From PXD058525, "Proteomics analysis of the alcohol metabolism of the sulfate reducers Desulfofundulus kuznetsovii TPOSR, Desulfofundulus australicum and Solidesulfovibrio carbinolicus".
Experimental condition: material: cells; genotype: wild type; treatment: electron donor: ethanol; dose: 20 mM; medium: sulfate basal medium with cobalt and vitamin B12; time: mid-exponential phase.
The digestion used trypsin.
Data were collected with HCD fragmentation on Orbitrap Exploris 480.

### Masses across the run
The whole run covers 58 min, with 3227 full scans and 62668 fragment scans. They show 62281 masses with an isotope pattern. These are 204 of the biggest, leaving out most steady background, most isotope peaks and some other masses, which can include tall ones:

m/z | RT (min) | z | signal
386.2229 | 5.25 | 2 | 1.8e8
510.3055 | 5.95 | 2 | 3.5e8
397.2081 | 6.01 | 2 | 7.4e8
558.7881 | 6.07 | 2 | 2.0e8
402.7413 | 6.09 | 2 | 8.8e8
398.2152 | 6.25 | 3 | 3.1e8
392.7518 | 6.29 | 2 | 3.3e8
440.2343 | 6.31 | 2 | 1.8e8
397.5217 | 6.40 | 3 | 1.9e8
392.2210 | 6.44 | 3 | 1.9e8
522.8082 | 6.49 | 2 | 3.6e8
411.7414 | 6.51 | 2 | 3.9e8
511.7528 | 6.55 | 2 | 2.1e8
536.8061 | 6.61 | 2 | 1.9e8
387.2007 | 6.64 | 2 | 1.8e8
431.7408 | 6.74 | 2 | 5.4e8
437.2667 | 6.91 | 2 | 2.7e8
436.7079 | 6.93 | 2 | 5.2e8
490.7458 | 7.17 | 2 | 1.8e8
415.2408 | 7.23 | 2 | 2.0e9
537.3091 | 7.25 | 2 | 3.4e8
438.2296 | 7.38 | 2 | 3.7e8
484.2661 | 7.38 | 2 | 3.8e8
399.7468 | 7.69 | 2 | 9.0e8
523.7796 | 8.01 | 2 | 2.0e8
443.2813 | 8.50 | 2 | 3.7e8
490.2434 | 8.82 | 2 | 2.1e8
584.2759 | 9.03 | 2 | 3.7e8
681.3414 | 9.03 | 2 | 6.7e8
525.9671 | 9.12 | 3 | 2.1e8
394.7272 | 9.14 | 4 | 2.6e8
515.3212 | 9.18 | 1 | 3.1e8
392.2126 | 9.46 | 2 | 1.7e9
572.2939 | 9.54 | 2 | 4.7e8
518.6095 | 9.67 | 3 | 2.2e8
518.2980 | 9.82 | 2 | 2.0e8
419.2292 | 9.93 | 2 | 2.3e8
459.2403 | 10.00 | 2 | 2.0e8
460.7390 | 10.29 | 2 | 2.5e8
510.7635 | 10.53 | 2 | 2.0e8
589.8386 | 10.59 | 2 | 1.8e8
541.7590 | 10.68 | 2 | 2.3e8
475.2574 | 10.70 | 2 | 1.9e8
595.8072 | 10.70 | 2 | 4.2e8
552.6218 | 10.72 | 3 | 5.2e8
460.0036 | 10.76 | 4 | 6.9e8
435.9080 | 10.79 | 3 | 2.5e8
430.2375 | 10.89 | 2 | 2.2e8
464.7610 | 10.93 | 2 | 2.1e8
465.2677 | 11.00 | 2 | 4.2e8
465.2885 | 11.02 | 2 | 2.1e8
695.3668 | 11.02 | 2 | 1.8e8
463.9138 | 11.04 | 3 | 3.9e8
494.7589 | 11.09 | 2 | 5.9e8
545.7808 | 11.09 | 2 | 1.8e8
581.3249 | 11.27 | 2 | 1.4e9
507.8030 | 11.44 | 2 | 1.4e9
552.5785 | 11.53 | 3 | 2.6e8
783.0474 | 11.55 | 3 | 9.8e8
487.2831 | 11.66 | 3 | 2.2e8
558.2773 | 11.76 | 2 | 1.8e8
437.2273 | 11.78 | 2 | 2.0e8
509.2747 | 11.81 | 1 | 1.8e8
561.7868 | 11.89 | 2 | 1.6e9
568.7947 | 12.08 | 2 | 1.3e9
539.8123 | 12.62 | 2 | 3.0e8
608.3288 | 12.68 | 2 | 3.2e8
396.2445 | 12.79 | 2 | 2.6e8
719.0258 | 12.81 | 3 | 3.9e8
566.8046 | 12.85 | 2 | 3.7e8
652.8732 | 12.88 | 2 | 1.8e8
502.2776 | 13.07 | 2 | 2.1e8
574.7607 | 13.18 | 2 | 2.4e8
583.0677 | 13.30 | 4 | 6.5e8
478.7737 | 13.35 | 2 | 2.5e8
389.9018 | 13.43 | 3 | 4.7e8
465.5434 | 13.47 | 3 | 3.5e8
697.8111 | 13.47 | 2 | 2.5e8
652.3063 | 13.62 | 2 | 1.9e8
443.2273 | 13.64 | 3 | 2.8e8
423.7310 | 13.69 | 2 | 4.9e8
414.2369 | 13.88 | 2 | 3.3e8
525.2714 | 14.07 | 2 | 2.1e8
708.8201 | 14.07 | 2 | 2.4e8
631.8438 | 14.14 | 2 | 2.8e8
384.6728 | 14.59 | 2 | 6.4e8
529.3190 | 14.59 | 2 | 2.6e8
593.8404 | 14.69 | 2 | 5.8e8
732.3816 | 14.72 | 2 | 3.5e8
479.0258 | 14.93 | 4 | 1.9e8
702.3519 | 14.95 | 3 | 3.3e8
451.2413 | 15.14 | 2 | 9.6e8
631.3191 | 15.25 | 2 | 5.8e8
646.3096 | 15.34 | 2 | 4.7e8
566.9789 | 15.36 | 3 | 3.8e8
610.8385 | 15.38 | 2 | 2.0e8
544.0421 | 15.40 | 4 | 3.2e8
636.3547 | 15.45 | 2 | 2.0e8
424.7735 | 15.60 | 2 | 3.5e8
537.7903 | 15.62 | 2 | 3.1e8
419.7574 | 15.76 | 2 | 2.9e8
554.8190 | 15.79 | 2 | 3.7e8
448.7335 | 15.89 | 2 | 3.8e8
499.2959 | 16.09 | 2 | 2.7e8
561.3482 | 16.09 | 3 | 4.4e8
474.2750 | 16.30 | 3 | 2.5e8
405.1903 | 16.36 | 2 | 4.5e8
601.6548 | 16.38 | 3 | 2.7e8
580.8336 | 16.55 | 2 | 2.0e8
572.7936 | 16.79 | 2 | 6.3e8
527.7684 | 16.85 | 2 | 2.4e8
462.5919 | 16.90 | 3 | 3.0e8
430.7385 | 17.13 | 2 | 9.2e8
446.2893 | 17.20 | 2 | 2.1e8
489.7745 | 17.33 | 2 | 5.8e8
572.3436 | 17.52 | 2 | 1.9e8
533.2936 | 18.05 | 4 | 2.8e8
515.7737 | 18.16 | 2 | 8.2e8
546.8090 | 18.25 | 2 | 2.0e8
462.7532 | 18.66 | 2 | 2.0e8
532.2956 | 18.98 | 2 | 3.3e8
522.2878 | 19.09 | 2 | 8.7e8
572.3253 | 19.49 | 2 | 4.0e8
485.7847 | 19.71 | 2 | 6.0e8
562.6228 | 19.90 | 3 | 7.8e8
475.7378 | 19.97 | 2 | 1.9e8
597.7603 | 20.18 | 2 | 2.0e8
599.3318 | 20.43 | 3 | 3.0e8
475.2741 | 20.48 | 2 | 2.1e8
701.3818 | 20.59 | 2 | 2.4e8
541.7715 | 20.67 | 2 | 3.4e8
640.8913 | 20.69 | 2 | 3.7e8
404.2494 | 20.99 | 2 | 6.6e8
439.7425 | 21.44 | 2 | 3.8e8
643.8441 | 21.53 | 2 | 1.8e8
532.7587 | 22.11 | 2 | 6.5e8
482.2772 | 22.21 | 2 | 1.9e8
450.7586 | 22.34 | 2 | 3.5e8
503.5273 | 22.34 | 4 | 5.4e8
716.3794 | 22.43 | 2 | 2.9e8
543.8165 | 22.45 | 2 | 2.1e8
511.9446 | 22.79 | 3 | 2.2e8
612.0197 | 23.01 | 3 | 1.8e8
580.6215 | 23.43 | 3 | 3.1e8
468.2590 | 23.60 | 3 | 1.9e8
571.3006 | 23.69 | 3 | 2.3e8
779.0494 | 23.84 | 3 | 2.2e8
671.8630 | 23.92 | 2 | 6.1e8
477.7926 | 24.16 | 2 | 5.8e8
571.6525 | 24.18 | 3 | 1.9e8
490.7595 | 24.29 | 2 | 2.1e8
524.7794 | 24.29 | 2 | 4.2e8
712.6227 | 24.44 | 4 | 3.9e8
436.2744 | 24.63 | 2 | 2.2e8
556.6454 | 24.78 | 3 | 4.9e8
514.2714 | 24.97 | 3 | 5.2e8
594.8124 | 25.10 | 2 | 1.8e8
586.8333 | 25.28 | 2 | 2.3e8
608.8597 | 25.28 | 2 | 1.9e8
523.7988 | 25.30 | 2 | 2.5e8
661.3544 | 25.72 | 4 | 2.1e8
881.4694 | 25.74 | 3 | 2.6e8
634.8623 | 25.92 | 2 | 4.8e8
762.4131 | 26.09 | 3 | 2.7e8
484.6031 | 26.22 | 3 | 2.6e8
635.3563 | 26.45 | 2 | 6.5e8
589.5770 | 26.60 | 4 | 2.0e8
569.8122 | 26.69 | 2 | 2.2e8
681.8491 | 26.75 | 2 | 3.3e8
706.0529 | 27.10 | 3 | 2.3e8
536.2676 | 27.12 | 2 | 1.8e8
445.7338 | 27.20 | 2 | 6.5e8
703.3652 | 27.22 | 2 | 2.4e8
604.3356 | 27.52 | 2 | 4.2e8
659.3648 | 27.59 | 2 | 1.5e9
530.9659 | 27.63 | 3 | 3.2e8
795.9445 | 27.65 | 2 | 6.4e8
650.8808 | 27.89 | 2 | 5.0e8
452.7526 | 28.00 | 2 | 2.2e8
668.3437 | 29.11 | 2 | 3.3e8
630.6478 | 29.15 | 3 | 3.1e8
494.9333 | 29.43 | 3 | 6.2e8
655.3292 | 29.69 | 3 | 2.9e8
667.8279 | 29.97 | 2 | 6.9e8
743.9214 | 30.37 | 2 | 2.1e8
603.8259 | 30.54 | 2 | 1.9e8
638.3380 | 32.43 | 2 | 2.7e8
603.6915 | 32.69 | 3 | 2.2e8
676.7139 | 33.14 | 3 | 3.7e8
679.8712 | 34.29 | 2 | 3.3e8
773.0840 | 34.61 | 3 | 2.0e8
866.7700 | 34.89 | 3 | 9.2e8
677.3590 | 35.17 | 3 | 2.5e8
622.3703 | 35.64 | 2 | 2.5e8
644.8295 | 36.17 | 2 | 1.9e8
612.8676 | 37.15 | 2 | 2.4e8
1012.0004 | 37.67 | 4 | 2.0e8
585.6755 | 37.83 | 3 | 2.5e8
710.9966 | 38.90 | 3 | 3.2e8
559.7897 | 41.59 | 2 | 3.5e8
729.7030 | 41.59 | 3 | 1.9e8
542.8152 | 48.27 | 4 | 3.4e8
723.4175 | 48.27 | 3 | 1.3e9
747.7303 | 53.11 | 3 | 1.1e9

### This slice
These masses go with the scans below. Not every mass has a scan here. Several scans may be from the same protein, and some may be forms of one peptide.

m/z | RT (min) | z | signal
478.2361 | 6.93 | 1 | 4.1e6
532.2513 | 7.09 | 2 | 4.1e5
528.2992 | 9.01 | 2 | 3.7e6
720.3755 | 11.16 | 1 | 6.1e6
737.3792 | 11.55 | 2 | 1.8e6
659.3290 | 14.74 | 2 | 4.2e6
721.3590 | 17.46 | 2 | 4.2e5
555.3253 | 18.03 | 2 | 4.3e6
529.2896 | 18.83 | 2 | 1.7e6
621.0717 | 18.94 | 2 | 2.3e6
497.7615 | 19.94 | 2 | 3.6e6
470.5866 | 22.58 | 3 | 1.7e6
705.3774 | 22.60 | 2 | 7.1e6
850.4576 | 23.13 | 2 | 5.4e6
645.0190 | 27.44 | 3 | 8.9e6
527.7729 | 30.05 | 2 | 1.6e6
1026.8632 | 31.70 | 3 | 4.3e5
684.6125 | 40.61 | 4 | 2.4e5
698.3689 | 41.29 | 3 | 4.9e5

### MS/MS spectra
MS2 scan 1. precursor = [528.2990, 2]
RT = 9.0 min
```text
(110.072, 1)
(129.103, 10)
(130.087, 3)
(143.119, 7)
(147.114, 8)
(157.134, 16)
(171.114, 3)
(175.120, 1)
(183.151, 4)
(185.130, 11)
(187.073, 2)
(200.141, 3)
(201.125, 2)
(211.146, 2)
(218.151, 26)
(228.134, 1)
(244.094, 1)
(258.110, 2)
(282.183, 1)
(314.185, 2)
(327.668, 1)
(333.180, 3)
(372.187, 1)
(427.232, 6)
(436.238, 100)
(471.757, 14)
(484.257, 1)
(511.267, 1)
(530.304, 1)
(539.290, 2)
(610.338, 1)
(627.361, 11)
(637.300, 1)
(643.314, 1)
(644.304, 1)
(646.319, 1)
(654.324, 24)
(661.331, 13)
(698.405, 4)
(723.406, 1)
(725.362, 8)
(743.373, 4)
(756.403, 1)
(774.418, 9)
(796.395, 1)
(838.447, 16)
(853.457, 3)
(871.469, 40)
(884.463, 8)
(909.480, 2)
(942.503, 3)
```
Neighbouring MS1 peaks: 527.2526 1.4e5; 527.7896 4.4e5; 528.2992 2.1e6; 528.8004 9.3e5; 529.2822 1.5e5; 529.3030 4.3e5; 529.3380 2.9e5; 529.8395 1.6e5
Explained peaks:
ion	m/z
y1	147.114
y2	218.151
y3	333.180
y6	661.331
y7	774.418
y8	871.469
y8²⁺	436.238
y9	942.503
y9²⁺	471.757
b2	185.130
b3	282.183
b8	838.447
b9	909.480
y1-H2O	129.103
y1-NH3	130.087
y2-H2O	200.141
y2-NH3	201.125
y6-H2O	643.314
y6-NH3	644.304
y7-H2O	756.403
y8-H2O	853.457
y8-H2O²⁺	427.232
a2	157.134
int LG-CO	143.119
int LG	171.114
int PL-CO	183.151
int DA	187.073
int PL	211.146
int PLGRDD	654.324
Peptide: LAPLGRDDAK 0.99

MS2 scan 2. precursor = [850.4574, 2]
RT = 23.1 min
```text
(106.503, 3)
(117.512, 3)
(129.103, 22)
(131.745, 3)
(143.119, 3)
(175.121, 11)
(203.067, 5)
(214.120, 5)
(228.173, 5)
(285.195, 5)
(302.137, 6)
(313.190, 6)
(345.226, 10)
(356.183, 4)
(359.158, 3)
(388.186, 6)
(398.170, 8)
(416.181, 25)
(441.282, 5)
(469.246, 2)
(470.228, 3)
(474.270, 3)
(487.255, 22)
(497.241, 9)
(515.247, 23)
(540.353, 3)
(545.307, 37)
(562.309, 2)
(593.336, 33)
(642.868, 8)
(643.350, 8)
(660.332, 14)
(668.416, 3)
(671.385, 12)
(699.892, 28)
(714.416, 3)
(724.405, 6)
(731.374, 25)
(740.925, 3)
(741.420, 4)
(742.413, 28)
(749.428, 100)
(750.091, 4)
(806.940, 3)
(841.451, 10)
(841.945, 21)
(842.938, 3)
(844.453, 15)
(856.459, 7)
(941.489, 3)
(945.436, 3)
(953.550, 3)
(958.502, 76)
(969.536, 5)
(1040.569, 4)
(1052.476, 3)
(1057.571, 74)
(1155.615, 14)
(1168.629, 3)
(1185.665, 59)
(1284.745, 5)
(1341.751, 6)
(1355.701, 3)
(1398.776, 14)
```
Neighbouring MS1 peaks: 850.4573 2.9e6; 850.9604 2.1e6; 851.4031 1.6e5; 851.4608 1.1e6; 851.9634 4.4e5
Explained peaks:
ion	m/z
y1	175.121
y3	345.226
y4	474.270
y5	545.307
y6	660.332
y7	731.374
y8	844.453
y9	958.502
y10	1057.571
y11	1185.665
y11²⁺	593.336
y12	1284.745
y12²⁺	642.868
y13	1341.751
y13²⁺	671.385
y14	1398.776
y14²⁺	699.892
y15²⁺	749.428
y16²⁺	806.940
b2	203.067
b3	302.137
b4	359.158
b5	416.181
b6	515.247
b7	643.350
b8	742.413
b9	856.459
b10	969.536
b11	1040.569
b12	1155.615
b14	1355.701
y11-NH3	1168.629
b5-H2O	398.170
b6-H2O	497.241
b8-H2O	724.405
a5	388.186
a6	487.255
a8	714.416
p-H2O²⁺	841.451
p-NH3²⁺	841.945
int VN	214.120
int VK	228.173
int GVK	285.195
int VGGV	313.190
int VKVN	441.282
Peptide: SDVGGVKVNLADAEAVR 0.99

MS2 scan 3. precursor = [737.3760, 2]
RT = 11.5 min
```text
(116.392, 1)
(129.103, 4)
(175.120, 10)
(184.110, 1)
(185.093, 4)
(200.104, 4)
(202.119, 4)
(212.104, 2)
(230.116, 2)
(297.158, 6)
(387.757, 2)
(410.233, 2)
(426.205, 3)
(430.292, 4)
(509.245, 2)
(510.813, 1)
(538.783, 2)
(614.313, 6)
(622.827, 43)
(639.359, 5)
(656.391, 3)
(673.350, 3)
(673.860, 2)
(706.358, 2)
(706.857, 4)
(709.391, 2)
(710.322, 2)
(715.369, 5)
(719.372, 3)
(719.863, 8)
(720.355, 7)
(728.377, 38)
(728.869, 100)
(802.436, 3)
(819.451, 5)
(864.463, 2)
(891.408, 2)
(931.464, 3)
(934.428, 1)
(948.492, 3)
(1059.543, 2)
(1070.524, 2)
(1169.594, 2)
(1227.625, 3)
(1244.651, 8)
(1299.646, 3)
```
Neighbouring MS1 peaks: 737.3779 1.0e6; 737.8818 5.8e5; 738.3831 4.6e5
Explained peaks:
ion	m/z
y1	175.120
y3	430.292
y5	656.391
y6	819.451
y6²⁺	410.233
y7	948.492
y8²⁺	538.783
y10	1244.651
y10²⁺	622.827
y11²⁺	673.350
b2	230.116
b11	1299.646
y5-NH3	639.359
y6-NH3	802.436
y7-NH3	931.464
y8-NH3	1059.543
y10-NH3	1227.625
y10-NH3²⁺	614.313
b2-H2O	212.104
b5-NH3	509.245
a2	202.119
p-H2O²⁺	728.377
p-NH3²⁺	728.869
int AQ	200.104
int PAQ	297.158
int PAQE	426.205
Peptide: QTPAQEYPEVRR 0.90

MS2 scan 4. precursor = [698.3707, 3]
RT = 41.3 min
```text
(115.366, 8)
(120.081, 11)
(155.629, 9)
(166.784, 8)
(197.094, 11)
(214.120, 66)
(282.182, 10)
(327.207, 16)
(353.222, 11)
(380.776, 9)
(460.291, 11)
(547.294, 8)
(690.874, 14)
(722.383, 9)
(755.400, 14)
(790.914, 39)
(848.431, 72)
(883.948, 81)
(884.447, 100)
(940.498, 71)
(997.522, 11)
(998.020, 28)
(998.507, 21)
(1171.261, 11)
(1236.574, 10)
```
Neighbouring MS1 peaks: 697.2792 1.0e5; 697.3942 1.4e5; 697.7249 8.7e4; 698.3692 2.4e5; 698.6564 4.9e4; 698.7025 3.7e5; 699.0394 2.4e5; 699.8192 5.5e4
Explained peaks:
ion	m/z
y4	460.291
y6	722.383
y8	940.498
y12²⁺	690.874
y13²⁺	755.400
y14²⁺	790.914
y15²⁺	848.431
y16²⁺	883.948
y18²⁺	997.522
b2	214.120
b3	327.207
b2-NH3	197.094
imm. F	120.081
y16²⁺ M+1	884.447
Peptide: VNLADAEAVRNAFFDITAR 0.99

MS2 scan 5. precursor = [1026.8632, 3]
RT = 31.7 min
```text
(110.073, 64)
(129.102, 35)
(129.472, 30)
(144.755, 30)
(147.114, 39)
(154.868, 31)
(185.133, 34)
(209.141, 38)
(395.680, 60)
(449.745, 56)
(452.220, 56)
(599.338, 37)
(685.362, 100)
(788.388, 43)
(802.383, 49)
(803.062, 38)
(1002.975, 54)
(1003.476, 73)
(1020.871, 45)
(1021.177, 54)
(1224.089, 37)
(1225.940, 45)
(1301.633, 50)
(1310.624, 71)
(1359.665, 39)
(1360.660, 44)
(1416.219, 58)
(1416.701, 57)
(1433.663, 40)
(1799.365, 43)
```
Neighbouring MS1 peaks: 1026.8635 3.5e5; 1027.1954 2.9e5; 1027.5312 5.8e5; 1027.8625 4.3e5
Explained peaks:
ion	m/z
y1	147.114
b7²⁺	449.745
b10²⁺	599.338
b12²⁺	685.362
b17²⁺	1002.975
b24²⁺	1359.665
b25²⁺	1416.219
y1-H2O	129.102
b23-NH3²⁺	1301.633
p-H2O³⁺	1020.871
p-NH3³⁺	1021.177
b17²⁺ M+1	1003.476
Peptide: IIRREDDSLVGDMQFNDANNTLTVLTK 0.90

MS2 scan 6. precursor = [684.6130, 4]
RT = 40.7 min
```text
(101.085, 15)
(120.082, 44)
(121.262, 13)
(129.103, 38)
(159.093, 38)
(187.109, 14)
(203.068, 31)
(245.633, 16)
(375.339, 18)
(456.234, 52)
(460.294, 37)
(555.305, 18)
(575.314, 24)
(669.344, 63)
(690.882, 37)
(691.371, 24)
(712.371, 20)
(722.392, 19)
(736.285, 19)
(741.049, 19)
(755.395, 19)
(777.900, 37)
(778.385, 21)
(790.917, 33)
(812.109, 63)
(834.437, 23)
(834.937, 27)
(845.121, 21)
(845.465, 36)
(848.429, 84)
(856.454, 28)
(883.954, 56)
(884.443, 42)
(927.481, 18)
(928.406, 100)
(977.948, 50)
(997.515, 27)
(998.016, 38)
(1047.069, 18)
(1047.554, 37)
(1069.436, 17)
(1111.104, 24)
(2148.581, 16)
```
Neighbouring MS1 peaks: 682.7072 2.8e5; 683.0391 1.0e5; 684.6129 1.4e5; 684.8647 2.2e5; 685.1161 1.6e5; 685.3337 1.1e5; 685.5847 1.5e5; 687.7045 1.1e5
Against scan 4, this peptide measures about 642.33 Da heavier. The peaks in common include scan 4's y4, y6, y12²⁺, y13²⁺, y14²⁺, y15²⁺, y16²⁺ and y18²⁺. Moved by the same mass: that scan's b2 to 856.454 (b9 here).
Explained peaks:
ion	m/z
y4	460.294
y5	575.314
y6	722.392
y12²⁺	690.882
y13²⁺	755.395
y14²⁺	790.917
y15²⁺	848.429
y16²⁺	883.954
y18²⁺	997.515
y19²⁺	1047.069
y20²⁺	1111.104
y20³⁺	741.049
y23³⁺	812.109
y24³⁺	845.121
b2	203.068
b9	856.454
b14-H2O²⁺	669.344
imm. F	120.082
y18²⁺ M+1	998.016
Peptide: SDVGGVKVNLADAEAVRNAFFDITAR 0.99

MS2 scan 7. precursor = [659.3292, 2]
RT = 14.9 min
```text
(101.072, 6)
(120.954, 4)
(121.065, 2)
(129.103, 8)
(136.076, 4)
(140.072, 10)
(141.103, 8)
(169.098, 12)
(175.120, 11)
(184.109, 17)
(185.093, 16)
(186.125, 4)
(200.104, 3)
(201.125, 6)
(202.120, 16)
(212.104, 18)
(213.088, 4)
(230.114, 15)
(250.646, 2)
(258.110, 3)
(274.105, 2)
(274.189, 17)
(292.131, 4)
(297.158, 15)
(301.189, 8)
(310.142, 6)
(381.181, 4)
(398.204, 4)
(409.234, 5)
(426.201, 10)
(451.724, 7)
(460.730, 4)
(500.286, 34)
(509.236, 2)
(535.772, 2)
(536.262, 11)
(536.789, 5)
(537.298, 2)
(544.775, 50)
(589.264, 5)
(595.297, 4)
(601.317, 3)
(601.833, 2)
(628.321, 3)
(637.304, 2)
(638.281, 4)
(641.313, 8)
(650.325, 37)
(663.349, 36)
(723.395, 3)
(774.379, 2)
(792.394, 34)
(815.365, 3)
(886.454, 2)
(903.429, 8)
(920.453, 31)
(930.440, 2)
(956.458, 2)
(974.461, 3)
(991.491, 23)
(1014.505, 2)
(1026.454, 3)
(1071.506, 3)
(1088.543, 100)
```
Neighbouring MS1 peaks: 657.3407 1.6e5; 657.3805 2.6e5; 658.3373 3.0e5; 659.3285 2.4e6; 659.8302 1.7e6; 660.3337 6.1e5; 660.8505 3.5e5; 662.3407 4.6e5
Relative to scan 3, the neutral mass is about 156.09 Da lighter. Recurring here: that scan's b2 and y1. Moved by the same mass, divided by the ion's charge: scan 3's y5 to 500.286 (y4 here), y6 to 663.349 (y5 here), y7 to 792.394 (y6 here), y8²⁺ to 460.730 (y7²⁺ here), y10 to 1088.543 (y9 here).
Explained peaks:
ion	m/z
y1	175.120
y2	274.189
y4	500.286
y5	663.349
y6	792.394
y7	920.453
y7²⁺	460.730
y8	991.491
y9	1088.543
y9²⁺	544.775
y10²⁺	595.297
b2	230.114
b4	398.204
y6-H2O	774.379
y7-NH3	903.429
y7-H2O²⁺	451.724
y8-NH3	974.461
y9-NH3	1071.506
y9-H2O²⁺	535.772
y9-NH3²⁺	536.262
b2-H2O	212.104
b2-NH3	213.088
b3-NH3	310.142
b4-NH3	381.181
b5-NH3	509.236
b6-NH3	638.281
b9-H2O	1026.454
a1	101.072
a2	202.120
p-H2O²⁺	650.325
int PA-CO	141.103
int PA	169.098
int AQ	200.104
int QE	258.110
int PAQ	297.158
int PAQE	426.201
int PAQEY	589.264
imm. Y	136.076
Peptide: QTPAQEYPEVR 0.99

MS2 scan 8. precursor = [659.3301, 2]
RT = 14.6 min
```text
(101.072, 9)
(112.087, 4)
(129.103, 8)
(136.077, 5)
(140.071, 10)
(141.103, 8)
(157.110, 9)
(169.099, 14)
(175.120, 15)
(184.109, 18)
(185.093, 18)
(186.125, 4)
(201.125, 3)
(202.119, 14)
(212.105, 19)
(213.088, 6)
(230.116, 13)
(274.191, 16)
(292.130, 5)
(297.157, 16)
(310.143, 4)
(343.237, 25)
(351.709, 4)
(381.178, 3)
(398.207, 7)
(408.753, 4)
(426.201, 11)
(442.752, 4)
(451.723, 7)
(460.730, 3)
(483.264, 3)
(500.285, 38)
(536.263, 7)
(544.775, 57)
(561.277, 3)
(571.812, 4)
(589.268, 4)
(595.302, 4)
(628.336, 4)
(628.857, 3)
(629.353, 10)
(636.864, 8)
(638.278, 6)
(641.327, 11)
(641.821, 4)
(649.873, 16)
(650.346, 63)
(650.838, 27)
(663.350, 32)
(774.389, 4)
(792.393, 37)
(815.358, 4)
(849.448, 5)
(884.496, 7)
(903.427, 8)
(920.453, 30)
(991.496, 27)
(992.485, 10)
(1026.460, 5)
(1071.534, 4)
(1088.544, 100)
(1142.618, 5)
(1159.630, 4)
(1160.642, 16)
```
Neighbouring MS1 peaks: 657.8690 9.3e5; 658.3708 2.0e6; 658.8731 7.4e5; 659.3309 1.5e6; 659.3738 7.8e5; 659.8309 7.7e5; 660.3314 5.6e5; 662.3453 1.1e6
Same precursor as scan 7 and at about the same time. Recurring here: scan 7's y5, y6, y7, y7²⁺, y8, y9, y9²⁺ and y10²⁺.
Explained peaks:
ion	m/z
y1	175.120
y2	274.191
y4	500.285
y5	663.350
y6	792.393
y7	920.453
y7²⁺	460.730
y8	991.496
y9	1088.544
y9²⁺	544.775
y10²⁺	595.302
b2	230.116
b4	398.207
y1-H2O	157.110
y4-NH3	483.264
y6-H2O	774.389
y7-NH3	903.427
y7-H2O²⁺	451.723
y9-NH3²⁺	536.263
b2-H2O	212.105
b2-NH3	213.088
b3-NH3	310.143
b4-NH3	381.178
b6-NH3	638.278
b9-H2O	1026.460
a1	101.072
a2	202.119
int PA-CO	141.103
int PA	169.099
int PAQ	297.157
int PAQE	426.201
int PAQEY	589.268
imm. R-NH3	112.087
imm. Y	136.077
Peptide: QTPAQEYPEVR 0.99

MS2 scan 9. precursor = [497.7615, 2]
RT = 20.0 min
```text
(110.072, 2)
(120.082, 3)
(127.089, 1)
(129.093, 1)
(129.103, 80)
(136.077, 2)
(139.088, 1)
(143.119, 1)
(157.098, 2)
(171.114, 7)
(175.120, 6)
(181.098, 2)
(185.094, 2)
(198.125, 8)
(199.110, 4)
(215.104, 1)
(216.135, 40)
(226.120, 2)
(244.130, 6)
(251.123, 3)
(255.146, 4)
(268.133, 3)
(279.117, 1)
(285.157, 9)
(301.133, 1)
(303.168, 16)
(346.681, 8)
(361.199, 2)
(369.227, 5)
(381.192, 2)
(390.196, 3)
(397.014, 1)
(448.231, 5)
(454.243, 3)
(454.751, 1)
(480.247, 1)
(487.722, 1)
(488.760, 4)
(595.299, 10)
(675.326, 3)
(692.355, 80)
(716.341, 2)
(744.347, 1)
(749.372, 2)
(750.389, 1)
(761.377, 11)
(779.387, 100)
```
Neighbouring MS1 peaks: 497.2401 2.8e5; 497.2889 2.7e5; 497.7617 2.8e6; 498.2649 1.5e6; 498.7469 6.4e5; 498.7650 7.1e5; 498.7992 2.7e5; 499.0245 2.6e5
Explained peaks:
ion	m/z
y1	175.120
y2	361.199
y3	448.231
y4	595.299
y5	692.355
y5²⁺	346.681
y6	779.387
y6²⁺	390.196
y7²⁺	454.243
b2	216.135
b3	303.168
y5-NH3	675.326
y6-H2O	761.377
y6-H2O²⁺	381.192
b2-H2O	198.125
b2-NH3	199.110
b3-H2O	285.157
p-H2O²⁺	488.760
int SP-CO	157.098
int SP	185.094
imm. F	120.082
Peptide: SKSPFSWR 0.99

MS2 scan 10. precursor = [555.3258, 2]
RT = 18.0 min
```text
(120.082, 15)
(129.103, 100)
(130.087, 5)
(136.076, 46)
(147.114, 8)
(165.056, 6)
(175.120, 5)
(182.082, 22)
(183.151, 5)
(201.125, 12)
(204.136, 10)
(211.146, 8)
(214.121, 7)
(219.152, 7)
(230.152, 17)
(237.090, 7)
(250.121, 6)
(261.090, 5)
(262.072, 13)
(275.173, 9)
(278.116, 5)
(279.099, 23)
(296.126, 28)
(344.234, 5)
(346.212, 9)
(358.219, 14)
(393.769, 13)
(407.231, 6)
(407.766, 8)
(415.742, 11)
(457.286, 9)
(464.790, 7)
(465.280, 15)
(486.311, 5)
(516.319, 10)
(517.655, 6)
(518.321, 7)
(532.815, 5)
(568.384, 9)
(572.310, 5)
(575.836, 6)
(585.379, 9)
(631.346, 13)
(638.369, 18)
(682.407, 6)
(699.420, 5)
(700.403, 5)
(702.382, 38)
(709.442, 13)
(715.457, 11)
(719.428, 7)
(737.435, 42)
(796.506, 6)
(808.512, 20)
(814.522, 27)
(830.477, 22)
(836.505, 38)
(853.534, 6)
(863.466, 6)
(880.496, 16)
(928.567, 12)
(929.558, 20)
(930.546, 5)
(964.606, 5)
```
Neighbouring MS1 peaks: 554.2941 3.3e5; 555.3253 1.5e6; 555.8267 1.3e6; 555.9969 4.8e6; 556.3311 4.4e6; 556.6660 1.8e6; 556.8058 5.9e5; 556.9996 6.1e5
Explained peaks:
ion	m/z
y1	182.082
y2	296.126
y7	880.496
b2	230.152
b5	568.384
b6	715.457
b7	814.522
b7²⁺	407.766
b8	928.567
b8²⁺	464.790
y2-H2O	278.116
y2-NH3	279.099
y7-NH3	863.466
b7-H2O	796.506
int PIFV	457.286
int KPIF	486.311
imm. F	120.082
imm. Y	136.076
Peptide: TKKPIFVNY 0.98

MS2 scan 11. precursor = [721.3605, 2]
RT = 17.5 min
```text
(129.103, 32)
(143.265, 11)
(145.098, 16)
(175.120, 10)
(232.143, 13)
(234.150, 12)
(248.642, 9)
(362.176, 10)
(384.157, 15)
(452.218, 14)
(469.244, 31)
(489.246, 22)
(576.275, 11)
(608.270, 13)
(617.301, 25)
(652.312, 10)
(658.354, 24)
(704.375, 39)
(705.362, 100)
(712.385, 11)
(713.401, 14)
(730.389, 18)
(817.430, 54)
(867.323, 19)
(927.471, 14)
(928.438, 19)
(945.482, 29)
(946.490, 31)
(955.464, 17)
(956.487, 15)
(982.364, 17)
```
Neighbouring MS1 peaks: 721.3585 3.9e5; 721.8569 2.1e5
Explained peaks: no ion series assigned
Peptide: no peptide assigned

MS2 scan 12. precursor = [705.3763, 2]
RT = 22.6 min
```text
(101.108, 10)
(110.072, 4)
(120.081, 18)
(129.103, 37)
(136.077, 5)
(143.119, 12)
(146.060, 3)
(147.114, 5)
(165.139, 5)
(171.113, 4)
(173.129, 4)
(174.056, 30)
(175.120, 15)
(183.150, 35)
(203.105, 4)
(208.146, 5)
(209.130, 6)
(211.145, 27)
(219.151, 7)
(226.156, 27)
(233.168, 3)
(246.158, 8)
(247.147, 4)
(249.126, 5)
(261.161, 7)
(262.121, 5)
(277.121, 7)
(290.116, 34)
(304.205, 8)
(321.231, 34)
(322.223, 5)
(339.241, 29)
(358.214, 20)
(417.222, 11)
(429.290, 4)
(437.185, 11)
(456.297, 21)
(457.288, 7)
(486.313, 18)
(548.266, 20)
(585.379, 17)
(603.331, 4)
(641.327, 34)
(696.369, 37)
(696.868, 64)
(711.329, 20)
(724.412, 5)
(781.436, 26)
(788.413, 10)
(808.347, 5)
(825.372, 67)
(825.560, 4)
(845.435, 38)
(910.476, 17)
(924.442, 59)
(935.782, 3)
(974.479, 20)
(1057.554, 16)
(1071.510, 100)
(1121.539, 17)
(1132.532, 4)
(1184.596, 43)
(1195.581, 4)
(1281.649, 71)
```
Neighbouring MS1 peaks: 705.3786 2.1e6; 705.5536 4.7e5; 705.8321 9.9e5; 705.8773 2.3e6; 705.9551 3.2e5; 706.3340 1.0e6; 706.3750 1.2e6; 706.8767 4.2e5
Explained peaks:
ion	m/z
y1	175.120
y4	417.222
y5	548.266
y6	711.329
y7	825.372
y8	924.442
y9	1071.510
y10	1184.596
y11	1281.649
y11²⁺	641.327
b2	226.156
b3	339.241
b4	486.313
b5	585.379
y7-NH3	808.347
b2-H2O	208.146
b2-NH3	209.130
b3-H2O	321.231
a1	101.108
p-H2O²⁺	696.369
p-NH3²⁺	696.868
int PI-CO	183.150
int PI	211.145
int FV-CO	219.151
int IF-CO	233.168
int FV	247.147
int IF	261.161
int PIF	358.214
imm. F	120.081
imm. Y	136.077
Peptide: KPIFVNYMGGQR 0.99

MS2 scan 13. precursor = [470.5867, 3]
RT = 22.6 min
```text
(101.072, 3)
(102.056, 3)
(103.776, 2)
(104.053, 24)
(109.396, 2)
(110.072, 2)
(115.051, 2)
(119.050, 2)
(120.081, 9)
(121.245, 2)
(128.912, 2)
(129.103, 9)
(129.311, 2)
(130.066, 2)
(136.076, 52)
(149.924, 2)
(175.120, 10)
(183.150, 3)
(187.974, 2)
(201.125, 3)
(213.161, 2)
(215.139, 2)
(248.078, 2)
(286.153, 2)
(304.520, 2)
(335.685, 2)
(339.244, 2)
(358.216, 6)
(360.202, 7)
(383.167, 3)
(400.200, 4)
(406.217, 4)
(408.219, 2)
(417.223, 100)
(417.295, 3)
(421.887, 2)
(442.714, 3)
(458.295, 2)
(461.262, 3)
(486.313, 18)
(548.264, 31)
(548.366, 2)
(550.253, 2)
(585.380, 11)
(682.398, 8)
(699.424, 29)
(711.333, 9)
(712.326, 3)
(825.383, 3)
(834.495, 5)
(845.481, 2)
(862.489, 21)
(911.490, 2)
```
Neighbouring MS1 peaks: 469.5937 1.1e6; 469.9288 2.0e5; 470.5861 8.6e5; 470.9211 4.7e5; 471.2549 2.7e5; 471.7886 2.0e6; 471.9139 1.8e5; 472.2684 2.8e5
The same neutral mass as scan 12, at another charge and at about the same time. Shared peaks include that scan's b3, b4, b5, y1, y4, y5 and y6.
Explained peaks:
ion	m/z
y1	175.120
y3	360.202
y4	417.223
y5	548.264
y6	711.333
b3	339.244
b4	486.313
b5	585.380
b6	699.424
b7	862.489
y2-NH3	286.153
y4-NH3	400.200
b6-NH3	682.398
a7	834.495
int GG	115.051
int PIF	358.216
imm. Q	101.072
imm. M	104.053
imm. F	120.081
imm. Y	136.076
Peptide: KPIFVNYMGGQR 0.99

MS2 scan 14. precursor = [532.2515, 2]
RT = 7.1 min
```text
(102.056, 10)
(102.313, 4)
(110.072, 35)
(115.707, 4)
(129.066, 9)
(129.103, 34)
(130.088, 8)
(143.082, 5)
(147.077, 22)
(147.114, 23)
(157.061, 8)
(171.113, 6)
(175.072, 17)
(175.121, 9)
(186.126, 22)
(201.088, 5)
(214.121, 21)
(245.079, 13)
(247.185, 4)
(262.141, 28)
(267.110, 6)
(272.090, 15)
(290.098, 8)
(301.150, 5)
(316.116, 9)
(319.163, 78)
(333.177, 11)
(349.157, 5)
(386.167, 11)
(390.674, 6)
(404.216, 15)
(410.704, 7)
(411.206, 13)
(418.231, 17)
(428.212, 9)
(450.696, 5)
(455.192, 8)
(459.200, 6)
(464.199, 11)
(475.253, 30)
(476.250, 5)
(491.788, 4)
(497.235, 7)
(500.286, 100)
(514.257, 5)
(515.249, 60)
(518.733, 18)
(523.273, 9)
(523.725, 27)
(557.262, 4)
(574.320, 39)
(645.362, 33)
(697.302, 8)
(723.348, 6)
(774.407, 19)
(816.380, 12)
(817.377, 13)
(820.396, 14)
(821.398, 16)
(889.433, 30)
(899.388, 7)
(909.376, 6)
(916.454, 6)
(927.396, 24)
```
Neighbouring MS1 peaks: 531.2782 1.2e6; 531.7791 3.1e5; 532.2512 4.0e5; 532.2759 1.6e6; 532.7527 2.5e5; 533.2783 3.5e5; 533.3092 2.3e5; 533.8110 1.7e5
Explained peaks:
ion	m/z
y1	147.114
y2	262.141
y3	333.177
y4	404.216
y5	475.253
y6	574.320
y7	645.362
y8	774.407
y9	889.433
b2	175.072
b3	290.098
y1-H2O	129.103
y1-NH3	130.088
b2-H2O	157.061
b3-H2O	272.090
b10-H2O	899.388
a2	147.077
int AAA	214.121
int DEA	316.116
imm. E	102.056
Peptide: SSDEAVAAADK 0.99

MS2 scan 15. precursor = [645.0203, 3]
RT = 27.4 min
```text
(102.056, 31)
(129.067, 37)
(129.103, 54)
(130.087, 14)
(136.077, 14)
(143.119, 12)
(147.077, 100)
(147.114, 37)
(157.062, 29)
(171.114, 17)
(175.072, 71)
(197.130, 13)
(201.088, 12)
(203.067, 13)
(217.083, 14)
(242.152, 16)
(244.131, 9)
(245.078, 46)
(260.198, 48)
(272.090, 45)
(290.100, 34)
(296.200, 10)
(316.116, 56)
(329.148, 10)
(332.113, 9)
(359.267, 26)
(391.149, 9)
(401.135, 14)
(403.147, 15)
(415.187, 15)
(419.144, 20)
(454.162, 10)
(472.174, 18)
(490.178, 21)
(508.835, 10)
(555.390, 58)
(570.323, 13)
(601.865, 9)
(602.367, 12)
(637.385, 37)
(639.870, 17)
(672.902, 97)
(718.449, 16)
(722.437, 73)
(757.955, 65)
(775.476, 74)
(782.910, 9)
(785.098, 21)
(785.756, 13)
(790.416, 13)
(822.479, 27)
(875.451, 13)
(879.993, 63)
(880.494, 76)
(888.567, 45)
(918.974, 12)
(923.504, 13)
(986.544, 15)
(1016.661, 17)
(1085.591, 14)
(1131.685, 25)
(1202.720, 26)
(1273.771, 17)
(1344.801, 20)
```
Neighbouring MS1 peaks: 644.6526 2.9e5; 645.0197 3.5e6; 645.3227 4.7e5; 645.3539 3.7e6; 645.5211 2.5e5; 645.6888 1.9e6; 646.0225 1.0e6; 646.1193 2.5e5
Relative to scan 14, the neutral mass is about 869.55 Da heavier. Shared peaks include that scan's b2, b3 and y1. Shifted by that mass: that scan's y2 to 1131.685 (y10 here), y3 to 1202.720 (y11 here), y4 to 1273.771 (y12 here), y5 to 1344.801 (y13 here).
Explained peaks:
ion	m/z
y1	147.114
y2	260.198
y3	359.267
y5	555.390
y6	718.449
y7	775.476
y8	888.567
y9	1016.661
y9²⁺	508.835
y10	1131.685
y11	1202.720
y11²⁺	601.865
y12	1273.771
y12²⁺	637.385
y13	1344.801
y13²⁺	672.902
y14²⁺	722.437
y15²⁺	757.955
y16²⁺	822.479
y17²⁺	879.993
y18²⁺	923.504
b2	175.072
b3	290.100
b4	419.144
b5	490.178
y1-H2O	129.103
y1-NH3	130.087
b2-H2O	157.062
b3-H2O	272.090
b4-H2O	401.135
b5-H2O	472.174
a2	147.077
a4	391.149
int AV-CO	143.119
int AV	171.114
int PV	197.130
int EA	201.088
int SD	203.067
int DE-CO	217.083
int AVA	242.152
int DK	244.131
int DE	245.078
int PVV	296.200
int DEA	316.116
int AAAD	329.148
int SDE	332.113
int SDEA	403.147
int DEAV	415.187
imm. E	102.056
imm. Y	136.077
y11²⁺ M+1	602.367
y17²⁺ M+1	880.494
Peptide: SSDEAVAAADKIGYPVVLK 0.99

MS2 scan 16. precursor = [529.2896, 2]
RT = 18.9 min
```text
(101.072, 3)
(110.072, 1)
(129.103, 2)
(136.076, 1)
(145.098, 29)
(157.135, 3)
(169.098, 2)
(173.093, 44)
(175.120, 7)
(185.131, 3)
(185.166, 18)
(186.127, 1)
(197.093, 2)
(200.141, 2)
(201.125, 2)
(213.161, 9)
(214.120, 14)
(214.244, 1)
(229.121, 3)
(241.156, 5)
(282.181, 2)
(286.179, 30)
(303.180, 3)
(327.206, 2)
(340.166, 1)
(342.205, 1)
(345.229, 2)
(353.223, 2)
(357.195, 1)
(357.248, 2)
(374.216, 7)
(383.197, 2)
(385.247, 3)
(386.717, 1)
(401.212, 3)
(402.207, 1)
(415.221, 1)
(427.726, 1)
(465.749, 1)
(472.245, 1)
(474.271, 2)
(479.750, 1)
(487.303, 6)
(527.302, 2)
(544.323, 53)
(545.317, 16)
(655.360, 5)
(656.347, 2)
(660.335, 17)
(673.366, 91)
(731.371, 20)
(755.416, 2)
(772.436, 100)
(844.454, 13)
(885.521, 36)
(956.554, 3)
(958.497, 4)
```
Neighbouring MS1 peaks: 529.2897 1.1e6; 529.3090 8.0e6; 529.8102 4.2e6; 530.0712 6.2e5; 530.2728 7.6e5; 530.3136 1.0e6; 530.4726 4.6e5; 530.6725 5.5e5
Relative to scan 2, the neutral mass is about 642.34 Da lighter. The peaks in common include that scan's y1, y3, y4, y5, y6, y7, y8 and y9. Moved by the same mass: that scan's b9 to 214.120 (b2 here), b10 to 327.206 (b3 here).
Explained peaks:
ion	m/z
y1	175.120
y3	345.229
y4	474.271
y5	545.317
y6	660.335
y7	731.371
y8	844.454
y9	958.497
y9²⁺	479.750
b2	214.120
b3	327.206
y5-H2O	527.302
b2-NH3	197.093
a2	186.127
Peptide: VNLADAEAVR 0.90
Another precursor seems to contribute: TAIVEGLAQR/2 at m/z 529.31, with b2 173.093, b3 286.179, y2 303.180, y3 374.216, b4 385.247, y4 487.303, y5 544.323, y6 673.366, y7 772.436, y8 885.521, y9 956.554

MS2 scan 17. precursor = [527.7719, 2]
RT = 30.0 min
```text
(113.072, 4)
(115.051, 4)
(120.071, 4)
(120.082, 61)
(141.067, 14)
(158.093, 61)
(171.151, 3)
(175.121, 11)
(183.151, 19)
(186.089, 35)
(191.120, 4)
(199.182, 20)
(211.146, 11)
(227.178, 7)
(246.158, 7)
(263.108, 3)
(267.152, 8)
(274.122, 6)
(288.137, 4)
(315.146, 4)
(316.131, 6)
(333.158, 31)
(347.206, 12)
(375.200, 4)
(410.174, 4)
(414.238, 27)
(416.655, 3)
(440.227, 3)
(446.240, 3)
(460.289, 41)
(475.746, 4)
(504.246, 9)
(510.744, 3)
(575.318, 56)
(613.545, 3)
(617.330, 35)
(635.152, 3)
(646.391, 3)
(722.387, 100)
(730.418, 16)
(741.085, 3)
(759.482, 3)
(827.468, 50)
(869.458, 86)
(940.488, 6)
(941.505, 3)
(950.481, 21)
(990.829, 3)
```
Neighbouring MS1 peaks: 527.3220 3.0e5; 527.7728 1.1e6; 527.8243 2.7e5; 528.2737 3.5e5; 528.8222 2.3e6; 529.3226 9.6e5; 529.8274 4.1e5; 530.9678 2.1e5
Compared with scan 4, this peptide measures about 1038.56 Da lighter. Shared peaks include scan 4's y4, y6 and y8.
Explained peaks:
ion	m/z
y1	175.121
y2	246.158
y3	347.206
y4	460.289
y5	575.318
y6	722.387
y7	869.458
y8	940.488
b2	186.089
b3	333.158
b3-H2O	315.146
b3-NH3	316.131
a2	158.093
int FFD	410.174
imm. F	120.082
Peptide: NAFFDITAR 0.99
Another precursor seems to contribute: IIPLLEEAR/2 at m/z 527.32, with b2 227.178, y3 375.200, y4 504.246, y5 617.330, y6 730.418, y7 827.468

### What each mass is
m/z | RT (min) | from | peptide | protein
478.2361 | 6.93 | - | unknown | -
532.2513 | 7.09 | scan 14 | SSDEAVAAADK | Acyl-CoA synthetase (A0A4P6HLJ4)
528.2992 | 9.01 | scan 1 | LAPLGRDDAK | Acyl-CoA synthetase (A0A4P6HLJ4)
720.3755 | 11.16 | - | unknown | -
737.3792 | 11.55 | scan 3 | QTPAQEYPEVRR | Acyl-CoA synthetase (A0A4P6HLJ4)
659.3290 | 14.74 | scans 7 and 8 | QTPAQEYPEVR | Acyl-CoA synthetase (A0A4P6HLJ4)
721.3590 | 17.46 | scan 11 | unknown | -
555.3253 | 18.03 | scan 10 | TKKPIFVNY | Acyl-CoA synthetase (A0A4P6HLJ4)
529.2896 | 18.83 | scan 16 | VNLADAEAVR | Acyl-CoA synthetase (A0A4P6HLJ4)
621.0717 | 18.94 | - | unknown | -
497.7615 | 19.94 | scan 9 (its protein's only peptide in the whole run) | SKSPFSWR | Xylose isomerase (A0A4P6HIA1) (rests on one peptide)
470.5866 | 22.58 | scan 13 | KPIFVNYMGGQR | Acyl-CoA synthetase (A0A4P6HLJ4)
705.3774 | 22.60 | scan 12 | KPIFVNYMGGQR | Acyl-CoA synthetase (A0A4P6HLJ4)
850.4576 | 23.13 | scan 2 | SDVGGVKVNLADAEAVR | Acyl-CoA synthetase (A0A4P6HLJ4)
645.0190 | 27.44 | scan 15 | SSDEAVAAADKIGYPVVLK | Acyl-CoA synthetase (A0A4P6HLJ4)
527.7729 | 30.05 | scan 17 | NAFFDITAR | Acyl-CoA synthetase (A0A4P6HLJ4)
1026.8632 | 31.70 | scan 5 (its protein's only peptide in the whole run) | IIRREDDSLVGDMQFNDANNTLTVLTK | Lysozyme inhibitor LprI N-terminal domain-containing protein (A0A4P6HP60) (rests on one peptide)
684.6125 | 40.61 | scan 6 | SDVGGVKVNLADAEAVRNAFFDITAR | Acyl-CoA synthetase (A0A4P6HLJ4)
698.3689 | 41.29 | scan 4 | VNLADAEAVRNAFFDITAR | Acyl-CoA synthetase (A0A4P6HLJ4)

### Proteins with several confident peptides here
- Scans 1, 2, 3, 4, 6, 7, 8, 10, 12, 13, 14, 15, 16 and 17: 12 peptides of Acyl-CoA synthetase (C3Y92_09500, A0A4P6HLJ4, Solidesulfovibrio carbinolicus). These scans cover residues 406-419, 456-467, 511-529, 539-564 and 623-632 of its 701 residues.